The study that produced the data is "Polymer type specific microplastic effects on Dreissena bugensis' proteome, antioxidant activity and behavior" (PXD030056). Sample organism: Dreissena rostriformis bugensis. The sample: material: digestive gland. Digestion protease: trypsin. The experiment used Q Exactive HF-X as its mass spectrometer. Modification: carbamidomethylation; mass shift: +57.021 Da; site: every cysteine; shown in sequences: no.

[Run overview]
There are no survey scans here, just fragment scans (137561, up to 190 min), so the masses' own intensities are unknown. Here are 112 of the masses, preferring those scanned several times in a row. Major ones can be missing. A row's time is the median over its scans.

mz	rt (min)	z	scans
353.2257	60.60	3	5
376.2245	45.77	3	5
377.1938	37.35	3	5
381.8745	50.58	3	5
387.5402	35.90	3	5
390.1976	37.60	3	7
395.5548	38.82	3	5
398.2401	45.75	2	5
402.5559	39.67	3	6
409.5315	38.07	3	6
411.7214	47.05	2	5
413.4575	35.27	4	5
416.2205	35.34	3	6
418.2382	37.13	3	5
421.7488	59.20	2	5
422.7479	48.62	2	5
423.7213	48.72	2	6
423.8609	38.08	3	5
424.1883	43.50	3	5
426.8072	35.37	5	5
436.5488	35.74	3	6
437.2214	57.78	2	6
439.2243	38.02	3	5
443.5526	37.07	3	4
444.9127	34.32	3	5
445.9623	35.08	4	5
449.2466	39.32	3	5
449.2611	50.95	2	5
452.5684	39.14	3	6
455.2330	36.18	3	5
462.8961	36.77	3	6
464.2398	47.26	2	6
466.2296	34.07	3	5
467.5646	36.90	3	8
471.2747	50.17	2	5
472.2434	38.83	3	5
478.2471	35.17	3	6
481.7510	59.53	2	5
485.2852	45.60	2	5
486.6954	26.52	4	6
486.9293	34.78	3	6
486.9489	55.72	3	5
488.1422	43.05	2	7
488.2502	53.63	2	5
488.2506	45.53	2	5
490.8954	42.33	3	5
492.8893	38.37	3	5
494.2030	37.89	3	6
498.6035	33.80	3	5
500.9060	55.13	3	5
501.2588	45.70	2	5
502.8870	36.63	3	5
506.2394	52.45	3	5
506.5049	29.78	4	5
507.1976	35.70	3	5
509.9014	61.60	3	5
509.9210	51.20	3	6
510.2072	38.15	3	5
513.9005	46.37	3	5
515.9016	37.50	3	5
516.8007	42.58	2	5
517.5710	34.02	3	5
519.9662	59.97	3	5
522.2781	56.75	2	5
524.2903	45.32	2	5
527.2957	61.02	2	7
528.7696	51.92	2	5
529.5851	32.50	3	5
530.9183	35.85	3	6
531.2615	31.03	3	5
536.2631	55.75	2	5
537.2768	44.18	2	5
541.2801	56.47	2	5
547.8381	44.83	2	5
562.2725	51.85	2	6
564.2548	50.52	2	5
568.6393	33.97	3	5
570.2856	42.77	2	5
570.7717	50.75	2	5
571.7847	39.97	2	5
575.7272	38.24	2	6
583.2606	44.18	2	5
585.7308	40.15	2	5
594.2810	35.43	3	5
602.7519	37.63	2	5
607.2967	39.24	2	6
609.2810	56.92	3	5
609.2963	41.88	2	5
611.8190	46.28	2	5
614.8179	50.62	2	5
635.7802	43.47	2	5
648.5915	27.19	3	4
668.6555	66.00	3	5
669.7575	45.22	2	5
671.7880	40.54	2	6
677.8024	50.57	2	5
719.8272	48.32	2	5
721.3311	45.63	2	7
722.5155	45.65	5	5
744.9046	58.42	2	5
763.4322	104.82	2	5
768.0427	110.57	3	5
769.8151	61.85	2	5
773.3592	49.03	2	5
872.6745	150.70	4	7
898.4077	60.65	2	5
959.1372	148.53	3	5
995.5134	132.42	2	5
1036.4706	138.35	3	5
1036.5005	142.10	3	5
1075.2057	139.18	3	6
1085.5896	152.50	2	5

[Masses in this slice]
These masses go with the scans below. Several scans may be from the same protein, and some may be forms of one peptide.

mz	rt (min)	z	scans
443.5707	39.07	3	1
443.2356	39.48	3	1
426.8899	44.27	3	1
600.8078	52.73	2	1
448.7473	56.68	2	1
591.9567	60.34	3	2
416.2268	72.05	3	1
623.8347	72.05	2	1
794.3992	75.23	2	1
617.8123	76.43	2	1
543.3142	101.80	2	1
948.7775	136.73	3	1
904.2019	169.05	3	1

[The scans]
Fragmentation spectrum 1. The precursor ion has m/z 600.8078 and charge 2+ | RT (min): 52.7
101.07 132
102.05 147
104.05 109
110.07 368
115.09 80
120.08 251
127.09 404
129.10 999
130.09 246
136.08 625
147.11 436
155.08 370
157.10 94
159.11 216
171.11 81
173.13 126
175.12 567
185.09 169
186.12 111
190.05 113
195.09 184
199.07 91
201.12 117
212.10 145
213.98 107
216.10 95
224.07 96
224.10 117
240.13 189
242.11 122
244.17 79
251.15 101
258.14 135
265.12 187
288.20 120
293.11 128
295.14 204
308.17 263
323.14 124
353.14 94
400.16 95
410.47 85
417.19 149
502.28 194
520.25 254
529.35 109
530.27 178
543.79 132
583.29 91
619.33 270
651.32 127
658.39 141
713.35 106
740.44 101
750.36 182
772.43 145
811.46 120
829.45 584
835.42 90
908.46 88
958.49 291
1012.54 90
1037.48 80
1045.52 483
Marked peaks: {"y1": 175.12, "y2": 288.20, "y4": 529.35, "y5": 658.39, "y6": 772.43, "y7": 829.45, "y8": 958.49, "y9": 1045.52, "b2": 155.08, "b3": 242.11, "b3-H2O": 224.10, "b4-H2O": 353.14, "a2": 127.09, "imm Q": 101.07, "imm E": 102.05}
Call: GPSEGNEQLLR isolated at M+1 (99%)
Protein: Selenoprotein O (DPMN_127865, A0A9D4GYD4, Dreissena polymorpha)

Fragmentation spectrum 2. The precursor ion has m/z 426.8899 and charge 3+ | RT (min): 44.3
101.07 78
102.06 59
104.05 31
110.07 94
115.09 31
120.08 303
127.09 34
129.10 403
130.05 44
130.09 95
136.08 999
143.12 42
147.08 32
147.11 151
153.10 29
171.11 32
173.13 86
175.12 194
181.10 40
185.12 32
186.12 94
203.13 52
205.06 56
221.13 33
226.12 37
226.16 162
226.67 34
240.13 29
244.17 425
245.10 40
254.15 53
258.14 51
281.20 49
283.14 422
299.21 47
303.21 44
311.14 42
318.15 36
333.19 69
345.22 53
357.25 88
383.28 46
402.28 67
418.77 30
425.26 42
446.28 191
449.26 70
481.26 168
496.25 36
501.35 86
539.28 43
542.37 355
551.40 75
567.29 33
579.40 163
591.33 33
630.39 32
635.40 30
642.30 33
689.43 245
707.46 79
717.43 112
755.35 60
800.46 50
Marked peaks: {"y1": 175.12, "y2": 303.21, "y3": 402.28, "y4": 501.35, "y5": 630.39, "y6": 717.43, "y8^2": 481.26, "b2": 205.06, "b3": 318.15, "y7-CH4SO": 800.46, "y8-CH4SO^2": 449.26, "b3-CH4SO": 254.15, "imm E": 102.06, "imm M": 104.05}
Call: M[Oxidation]GLPM[Oxidation]SEVVKR (90%)
Protein: E1 ubiquitin-activating enzyme (DPMN_121144, A0A9D4JP70, Dreissena polymorpha)

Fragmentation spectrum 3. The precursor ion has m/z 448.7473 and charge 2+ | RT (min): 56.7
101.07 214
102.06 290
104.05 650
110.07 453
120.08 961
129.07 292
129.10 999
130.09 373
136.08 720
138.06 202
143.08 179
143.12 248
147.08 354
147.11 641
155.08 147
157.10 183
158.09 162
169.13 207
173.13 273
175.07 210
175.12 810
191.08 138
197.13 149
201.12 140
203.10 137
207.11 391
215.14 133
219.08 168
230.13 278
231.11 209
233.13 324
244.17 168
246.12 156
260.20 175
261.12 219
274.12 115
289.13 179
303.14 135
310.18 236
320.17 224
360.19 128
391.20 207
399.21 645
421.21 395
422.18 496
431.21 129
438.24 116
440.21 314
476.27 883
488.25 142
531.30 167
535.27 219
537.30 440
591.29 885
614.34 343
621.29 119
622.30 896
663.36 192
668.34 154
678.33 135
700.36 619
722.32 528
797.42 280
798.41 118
Marked peaks: {"y1": 147.11, "y2": 310.18, "y3": 438.24, "y4": 537.30, "y5": 700.36, "y6": 797.42, "y6^2": 399.21, "b2": 197.13, "b3": 360.19, "y1-H2O": 129.10, "y1-NH3": 130.09, "a2": 169.13, "int(YVQ)": 391.20, "int(PYVQ)": 488.25, "imm Q": 101.07, "imm Y": 136.08}
Call: VPYVQYK (99%)
Protein: E1 ubiquitin-activating enzyme (DPMN_121144, A0A9D4JP70, Dreissena polymorpha)

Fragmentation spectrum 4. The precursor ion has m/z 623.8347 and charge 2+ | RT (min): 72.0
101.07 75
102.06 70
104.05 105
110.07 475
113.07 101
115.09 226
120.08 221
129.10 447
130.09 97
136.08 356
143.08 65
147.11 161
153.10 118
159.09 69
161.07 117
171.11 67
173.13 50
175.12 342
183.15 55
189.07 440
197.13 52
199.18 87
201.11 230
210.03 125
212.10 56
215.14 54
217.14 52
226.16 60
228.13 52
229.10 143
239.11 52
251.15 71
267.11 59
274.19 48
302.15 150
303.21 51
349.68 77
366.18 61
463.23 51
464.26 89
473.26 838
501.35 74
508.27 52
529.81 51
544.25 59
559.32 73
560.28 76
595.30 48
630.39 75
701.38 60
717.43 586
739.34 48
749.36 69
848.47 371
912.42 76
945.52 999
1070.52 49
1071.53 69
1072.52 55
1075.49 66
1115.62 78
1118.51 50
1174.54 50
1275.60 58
Against scan 2, the neutral mass is about 31.99 Da lighter. Recurring here: scan 2's y1, y2, y4, y5 and y6.
Marked peaks: {"y1": 175.12, "y2": 303.21, "y4": 501.35, "y5": 630.39, "y6": 717.43, "y7": 848.47, "y8": 945.52, "y8^2": 473.26, "y9^2": 529.81, "y10": 1115.62, "b2": 189.07, "b3": 302.15, "y8-H2O^2": 464.26, "a2": 161.07, "int(GL)": 171.11, "int(PM-CO)": 201.11, "int(PM)": 229.10, "int(PMSEV)": 544.25, "imm E": 102.06, "imm M": 104.05}
Call: MGLPMSEVVKR (99%)
Protein: E1 ubiquitin-activating enzyme (DPMN_121144, A0A9D4JP70, Dreissena polymorpha)
Likely co-fragmented peptide: HEVPPHVFAITDNAYR [z=3] - b2 267.11, b3 366.18, b4 463.23, b5 560.28, y6 739.34, y9 1070.52

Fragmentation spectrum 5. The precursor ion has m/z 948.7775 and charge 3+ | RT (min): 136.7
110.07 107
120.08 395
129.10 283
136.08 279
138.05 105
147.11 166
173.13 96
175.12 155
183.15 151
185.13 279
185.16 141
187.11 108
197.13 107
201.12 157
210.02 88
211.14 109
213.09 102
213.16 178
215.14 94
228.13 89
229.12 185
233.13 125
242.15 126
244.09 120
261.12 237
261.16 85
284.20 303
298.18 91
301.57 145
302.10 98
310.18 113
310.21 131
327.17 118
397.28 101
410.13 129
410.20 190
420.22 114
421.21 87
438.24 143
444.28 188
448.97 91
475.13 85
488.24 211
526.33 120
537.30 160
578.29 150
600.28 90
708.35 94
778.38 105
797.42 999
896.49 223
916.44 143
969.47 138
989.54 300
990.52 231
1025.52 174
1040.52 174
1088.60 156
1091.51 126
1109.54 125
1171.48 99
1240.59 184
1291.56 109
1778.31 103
Marked peaks: {"y1": 147.11, "y2": 310.18, "y3": 438.24, "y4": 537.30, "y6": 797.42, "y7": 896.49, "b2": 185.13, "b3": 284.20, "b4": 397.28, "b5": 526.33, "y1-H2O": 129.10, "y3-H2O": 420.22, "y3-NH3": 421.21, "int(GED)": 302.10, "imm Y": 136.08}
Call: ALVLELCCNDTEGEDVEVPYVQYK isolated at M+1 (90%)
Protein: E1 ubiquitin-activating enzyme (DPMN_121144, A0A9D4JP70, Dreissena polymorpha)

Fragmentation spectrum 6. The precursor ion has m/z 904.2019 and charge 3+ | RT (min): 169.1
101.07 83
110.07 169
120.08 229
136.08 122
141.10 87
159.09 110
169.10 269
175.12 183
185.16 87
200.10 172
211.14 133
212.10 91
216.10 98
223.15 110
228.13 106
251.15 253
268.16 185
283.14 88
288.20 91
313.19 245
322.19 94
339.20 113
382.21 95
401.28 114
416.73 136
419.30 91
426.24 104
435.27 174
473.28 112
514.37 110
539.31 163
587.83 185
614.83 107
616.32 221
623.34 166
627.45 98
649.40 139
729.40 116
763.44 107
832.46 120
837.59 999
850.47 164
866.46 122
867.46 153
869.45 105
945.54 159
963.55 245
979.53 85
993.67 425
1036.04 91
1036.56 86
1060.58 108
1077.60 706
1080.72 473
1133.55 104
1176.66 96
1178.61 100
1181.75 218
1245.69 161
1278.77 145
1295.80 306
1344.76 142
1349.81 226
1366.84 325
Marked peaks: none
Call: unidentified

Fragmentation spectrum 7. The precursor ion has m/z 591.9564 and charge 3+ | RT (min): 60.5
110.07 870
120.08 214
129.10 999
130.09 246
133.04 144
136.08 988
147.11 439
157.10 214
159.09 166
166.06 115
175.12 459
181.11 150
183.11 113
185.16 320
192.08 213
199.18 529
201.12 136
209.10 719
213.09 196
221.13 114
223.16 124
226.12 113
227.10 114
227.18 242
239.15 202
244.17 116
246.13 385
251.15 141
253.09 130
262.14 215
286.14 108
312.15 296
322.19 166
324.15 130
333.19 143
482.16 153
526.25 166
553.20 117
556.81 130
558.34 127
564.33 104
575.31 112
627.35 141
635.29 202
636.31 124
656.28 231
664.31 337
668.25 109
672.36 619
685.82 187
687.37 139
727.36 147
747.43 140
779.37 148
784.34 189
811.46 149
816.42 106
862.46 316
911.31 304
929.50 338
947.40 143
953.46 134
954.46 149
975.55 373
Marked peaks: {"y1": 147.11, "y2": 262.14, "y3^2": 181.11, "y5": 575.31, "y6": 672.36, "b2": 227.18, "b7": 779.37, "y1-H2O": 129.10, "y1-NH3": 130.09, "a2": 199.18, "int(PDV)": 312.15, "int(IAH)": 322.19, "int(HNDD)": 482.16, "int(PDVVD)": 526.25, "imm H": 110.07, "imm W": 159.09}
Call: IIAHNDDWHPDVVDK (99%)
Protein: Peptidase C45 hydrolase domain-containing protein (DPMN_018185, A0A9D4S852, Dreissena polymorpha)
Likely co-fragmented peptide: VRLEELAQAR [z=2] - y1 175.12, y5 558.34, b5 627.35, y6 687.37, b7 811.46, y7 816.42, y8 929.50

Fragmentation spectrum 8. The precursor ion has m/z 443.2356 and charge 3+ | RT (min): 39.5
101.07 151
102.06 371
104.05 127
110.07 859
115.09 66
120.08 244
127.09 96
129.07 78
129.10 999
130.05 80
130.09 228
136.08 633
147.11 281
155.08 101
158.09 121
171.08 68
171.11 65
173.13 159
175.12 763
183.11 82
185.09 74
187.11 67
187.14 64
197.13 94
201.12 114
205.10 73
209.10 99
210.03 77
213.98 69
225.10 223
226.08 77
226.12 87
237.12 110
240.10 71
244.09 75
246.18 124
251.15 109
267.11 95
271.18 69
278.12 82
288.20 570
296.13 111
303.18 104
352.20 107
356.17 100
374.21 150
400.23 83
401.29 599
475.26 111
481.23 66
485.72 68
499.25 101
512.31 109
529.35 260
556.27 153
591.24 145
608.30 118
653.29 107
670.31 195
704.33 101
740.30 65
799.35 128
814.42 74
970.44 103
Marked peaks: {"y1": 175.12, "y2": 288.20, "y3": 401.29, "y4": 529.35, "b5": 499.25, "b6": 556.27, "b7": 670.31, "b8": 799.35, "y1-NH3": 158.09, "y2-NH3": 271.18, "y4-NH3": 512.31, "b4-H2O": 352.20, "b5-H2O": 481.23, "b7-NH3": 653.29, "imm Q": 101.07, "imm E": 102.06}
Call: KGPSEGNEQLLR (99%)
Protein: Selenoprotein O (DPMN_127865, A0A9D4GYD4, Dreissena polymorpha)

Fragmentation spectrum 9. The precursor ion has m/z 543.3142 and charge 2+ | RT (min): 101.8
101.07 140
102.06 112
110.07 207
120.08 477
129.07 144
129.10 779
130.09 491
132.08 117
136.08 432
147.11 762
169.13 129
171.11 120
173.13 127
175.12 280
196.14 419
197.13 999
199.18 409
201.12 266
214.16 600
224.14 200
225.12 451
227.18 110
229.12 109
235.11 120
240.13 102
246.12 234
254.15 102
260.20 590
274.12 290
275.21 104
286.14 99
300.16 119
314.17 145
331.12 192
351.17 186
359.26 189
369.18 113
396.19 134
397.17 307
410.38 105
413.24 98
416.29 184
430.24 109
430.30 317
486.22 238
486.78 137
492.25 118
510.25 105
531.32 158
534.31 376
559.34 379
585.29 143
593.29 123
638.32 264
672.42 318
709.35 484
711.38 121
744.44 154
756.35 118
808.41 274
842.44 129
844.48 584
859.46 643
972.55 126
Marked peaks: {"y1": 147.11, "y2": 260.20, "y3": 359.26, "y4": 430.30, "y5": 559.34, "y6": 672.42, "y8": 844.48, "y10": 972.55, "y10^2": 486.78, "y1-H2O": 129.10, "y1-NH3": 130.09, "b3-H2O": 224.14, "b5-H2O": 396.19, "b7-H2O": 638.32, "b8-H2O": 709.35, "b9-H2O": 808.41, "a3": 214.16, "precursor-H2O^2": 534.31, "int(GDL)": 286.14, "int(EAV)": 300.16, "int(LEA)": 314.17, "int(LEAV)": 413.24, "imm E": 102.06}
Call: LAGGDLEAVLK (98%)
Protein: TBC domain-containing protein kinase-like protein (DPMN_092296, A0A9D4L127, Dreissena polymorpha)

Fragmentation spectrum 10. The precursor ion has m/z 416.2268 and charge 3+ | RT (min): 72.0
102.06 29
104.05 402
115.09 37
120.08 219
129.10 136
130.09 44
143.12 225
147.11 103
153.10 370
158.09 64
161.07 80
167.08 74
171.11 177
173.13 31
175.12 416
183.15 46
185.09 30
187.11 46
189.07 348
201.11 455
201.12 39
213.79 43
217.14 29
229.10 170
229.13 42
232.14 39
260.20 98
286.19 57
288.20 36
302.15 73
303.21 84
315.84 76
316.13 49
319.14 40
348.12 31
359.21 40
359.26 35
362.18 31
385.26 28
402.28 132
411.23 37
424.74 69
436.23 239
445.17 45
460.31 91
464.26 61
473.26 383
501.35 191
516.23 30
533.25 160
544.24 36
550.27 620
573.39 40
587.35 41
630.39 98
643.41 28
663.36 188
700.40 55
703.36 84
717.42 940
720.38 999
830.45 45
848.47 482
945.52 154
The same neutral mass as scan 4, at another charge and at about the same time. Recurring here: that scan's y1, y2, y4, y5, y6, y7, y8 and y8^2.
Marked peaks: {"y1": 175.12, "y2": 303.21, "y3": 402.28, "y4": 501.35, "y5": 630.39, "y6": 717.42, "y6^2": 359.21, "y7": 848.47, "y7^2": 424.74, "y8": 945.52, "y8^2": 473.26, "y8^3": 315.84, "b2": 189.07, "b3": 302.15, "y1-NH3": 158.09, "y2-NH3": 286.19, "y3-NH3": 385.26, "y6-NH3": 700.40, "y7-H2O": 830.45, "y8-H2O^2": 464.26, "a2": 161.07, "int(GL-CO)": 143.12, "int(GL)": 171.11, "int(PM-CO)": 201.11, "int(PM)": 229.10, "int(PMS)": 316.13, "int(MSE)": 348.12, "int(PMSE)": 445.17, "int(PMSEV)": 544.24, "imm E": 102.06, "imm M": 104.05}
Call: MGLPMSEVVKR (99%)
Protein: E1 ubiquitin-activating enzyme (DPMN_121144, A0A9D4JP70, Dreissena polymorpha)

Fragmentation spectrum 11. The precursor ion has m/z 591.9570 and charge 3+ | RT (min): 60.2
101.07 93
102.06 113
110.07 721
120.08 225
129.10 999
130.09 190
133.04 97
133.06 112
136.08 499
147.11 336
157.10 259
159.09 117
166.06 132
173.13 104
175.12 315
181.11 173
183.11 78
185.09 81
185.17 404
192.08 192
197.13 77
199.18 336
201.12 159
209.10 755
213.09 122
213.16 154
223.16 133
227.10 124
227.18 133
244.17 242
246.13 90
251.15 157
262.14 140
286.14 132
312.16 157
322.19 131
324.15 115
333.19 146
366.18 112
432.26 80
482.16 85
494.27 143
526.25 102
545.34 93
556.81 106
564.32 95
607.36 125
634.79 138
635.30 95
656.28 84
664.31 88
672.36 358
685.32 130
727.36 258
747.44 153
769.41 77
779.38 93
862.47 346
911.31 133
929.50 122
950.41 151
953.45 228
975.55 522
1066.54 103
Same precursor as scan 7 and at about the same time. Shared peaks include that scan's b2, b7, y1, y2, y3^2 and y6.
Marked peaks: {"y1": 147.11, "y2": 262.14, "y3^2": 181.11, "y6": 672.36, "b2": 227.18, "b7": 779.38, "y1-H2O": 129.10, "y1-NH3": 130.09, "a2": 199.18, "int(PDV)": 312.16, "int(IAH)": 322.19, "int(HNDD)": 482.16, "int(PDVVD)": 526.25, "imm H": 110.07, "imm W": 159.09}
Call: IIAHNDDWHPDVVDK (90%)
Protein: Peptidase C45 hydrolase domain-containing protein (DPMN_018185, A0A9D4S852, Dreissena polymorpha)

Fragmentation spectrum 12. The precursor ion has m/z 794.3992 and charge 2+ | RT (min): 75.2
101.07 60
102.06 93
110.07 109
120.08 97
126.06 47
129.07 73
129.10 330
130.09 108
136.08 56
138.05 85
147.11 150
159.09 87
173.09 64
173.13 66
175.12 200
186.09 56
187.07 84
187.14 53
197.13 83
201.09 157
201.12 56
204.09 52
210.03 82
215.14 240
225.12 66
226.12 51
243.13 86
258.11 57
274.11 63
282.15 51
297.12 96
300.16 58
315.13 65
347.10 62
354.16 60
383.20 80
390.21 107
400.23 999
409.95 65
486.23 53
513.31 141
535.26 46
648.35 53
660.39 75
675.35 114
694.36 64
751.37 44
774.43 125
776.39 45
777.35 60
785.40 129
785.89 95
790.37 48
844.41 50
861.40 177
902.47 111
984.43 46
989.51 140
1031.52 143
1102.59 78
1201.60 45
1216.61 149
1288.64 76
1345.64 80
Marked peaks: {"y1": 175.12, "y3": 400.23, "y4": 513.31, "y5": 660.39, "y6": 774.43, "y7": 902.47, "y8": 1031.52, "y10": 1216.61, "y11": 1345.64, "b2": 243.13, "y3-NH3": 383.20, "b2-H2O": 225.12, "b3-H2O": 354.16, "a1": 102.06, "a2": 215.14, "int(GQ)": 186.09, "int(EG)": 187.07, "int(PQ)": 226.12, "int(QE)": 258.11, "int(IEG-H2O)": 282.15, "int(EGQ-H2O)": 297.12, "int(IEG)": 300.16, "int(EGQ)": 315.13, "imm Q": 101.07, "imm F": 120.08}
Call: EIEGQEQNFIPQR (90%)
Protein: Peroxisomal targeting signal 1 receptor (DPMN_101093, A0A9D4LIG9, Dreissena polymorpha)

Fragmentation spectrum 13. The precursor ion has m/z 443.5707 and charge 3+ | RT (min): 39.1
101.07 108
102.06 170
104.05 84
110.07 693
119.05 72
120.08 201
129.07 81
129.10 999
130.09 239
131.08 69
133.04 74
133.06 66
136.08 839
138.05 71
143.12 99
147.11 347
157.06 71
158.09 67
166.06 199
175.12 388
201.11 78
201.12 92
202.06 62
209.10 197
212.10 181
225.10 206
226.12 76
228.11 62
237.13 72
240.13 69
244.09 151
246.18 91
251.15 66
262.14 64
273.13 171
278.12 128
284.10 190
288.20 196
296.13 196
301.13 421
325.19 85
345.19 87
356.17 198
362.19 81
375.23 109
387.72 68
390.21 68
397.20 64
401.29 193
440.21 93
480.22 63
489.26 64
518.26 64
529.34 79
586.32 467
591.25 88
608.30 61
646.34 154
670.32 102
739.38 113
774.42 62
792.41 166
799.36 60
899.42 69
Marked peaks: {"y1": 175.12, "y2": 288.20, "y3": 401.29, "y4": 529.34, "b7": 670.32, "b8": 799.36, "y1-NH3": 158.09, "imm Q": 101.07, "imm E": 102.06}
Call: KGPSEGNEQLLR isolated at M+1 (90%)
Protein: Selenoprotein O (DPMN_127865, A0A9D4GYD4, Dreissena polymorpha)

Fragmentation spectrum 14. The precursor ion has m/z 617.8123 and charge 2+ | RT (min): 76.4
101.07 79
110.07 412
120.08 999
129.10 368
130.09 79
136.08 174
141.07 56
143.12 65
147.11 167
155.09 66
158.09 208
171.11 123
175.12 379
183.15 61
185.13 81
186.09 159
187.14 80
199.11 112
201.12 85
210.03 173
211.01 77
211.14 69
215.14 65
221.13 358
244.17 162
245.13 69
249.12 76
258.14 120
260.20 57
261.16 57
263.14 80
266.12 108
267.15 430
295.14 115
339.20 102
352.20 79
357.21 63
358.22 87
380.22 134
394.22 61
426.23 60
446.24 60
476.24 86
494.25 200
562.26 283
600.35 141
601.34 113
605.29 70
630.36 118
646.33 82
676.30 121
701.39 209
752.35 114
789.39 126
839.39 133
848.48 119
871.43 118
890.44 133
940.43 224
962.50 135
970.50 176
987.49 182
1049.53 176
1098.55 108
Marked peaks: {"y1": 175.12, "y5": 630.36, "y6": 701.39, "y8": 962.50, "y9": 1049.53, "b2": 186.09, "a2": 158.09, "a3": 245.13, "imm F": 120.08}
Call: NASNFANELVR (99%)
Protein: TBC domain-containing protein kinase-like protein (DPMN_092296, A0A9D4L127, Dreissena polymorpha)

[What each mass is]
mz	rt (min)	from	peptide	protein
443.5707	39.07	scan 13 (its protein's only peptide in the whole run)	KGPSEGNEQLLR isolated at M+1	Selenoprotein O (A0A9D4GYD4) (rests on one peptide)
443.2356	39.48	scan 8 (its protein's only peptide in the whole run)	KGPSEGNEQLLR	Selenoprotein O (A0A9D4GYD4) (rests on one peptide)
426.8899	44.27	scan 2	M[Oxidation]GLPM[Oxidation]SEVVKR	E1 ubiquitin-activating enzyme (A0A9D4JP70)
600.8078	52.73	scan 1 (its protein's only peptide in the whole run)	GPSEGNEQLLR isolated at M+1	Selenoprotein O (A0A9D4GYD4) (rests on one peptide)
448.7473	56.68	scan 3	VPYVQYK	E1 ubiquitin-activating enzyme (A0A9D4JP70)
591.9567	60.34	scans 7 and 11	IIAHNDDWHPDVVDK	Peptidase C45 hydrolase domain-containing protein (A0A9D4S852)
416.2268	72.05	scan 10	MGLPMSEVVKR	E1 ubiquitin-activating enzyme (A0A9D4JP70)
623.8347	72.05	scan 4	MGLPMSEVVKR	E1 ubiquitin-activating enzyme (A0A9D4JP70)
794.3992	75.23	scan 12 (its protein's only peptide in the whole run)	EIEGQEQNFIPQR	Peroxisomal targeting signal 1 receptor (A0A9D4LIG9) (rests on one peptide)
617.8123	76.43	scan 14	NASNFANELVR	TBC domain-containing protein kinase-like protein (A0A9D4L127)
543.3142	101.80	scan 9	LAGGDLEAVLK	TBC domain-containing protein kinase-like protein (A0A9D4L127)
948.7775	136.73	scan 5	ALVLELCCNDTEGEDVEVPYVQYK isolated at M+1	E1 ubiquitin-activating enzyme (A0A9D4JP70)
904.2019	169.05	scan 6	unknown	-

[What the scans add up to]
- Scans 1, 8 and 13: 2 peptides of Selenoprotein O (DPMN_127865, A0A9D4GYD4, Dreissena polymorpha). These scans cover residues 221-232 of its 638 residues.
- Scans 2, 3, 4, 5 and 10: 3 peptides of E1 ubiquitin-activating enzyme (DPMN_121144, A0A9D4JP70, Dreissena polymorpha). These scans cover residues 1000-1010 and 1022-1045 of its 1047 residues.
- Scans 9 and 14: 2 peptides of TBC domain-containing protein kinase-like protein (DPMN_092296, A0A9D4L127, Dreissena polymorpha). These scans cover residues 330-340 and 853-863 of its 892 residues.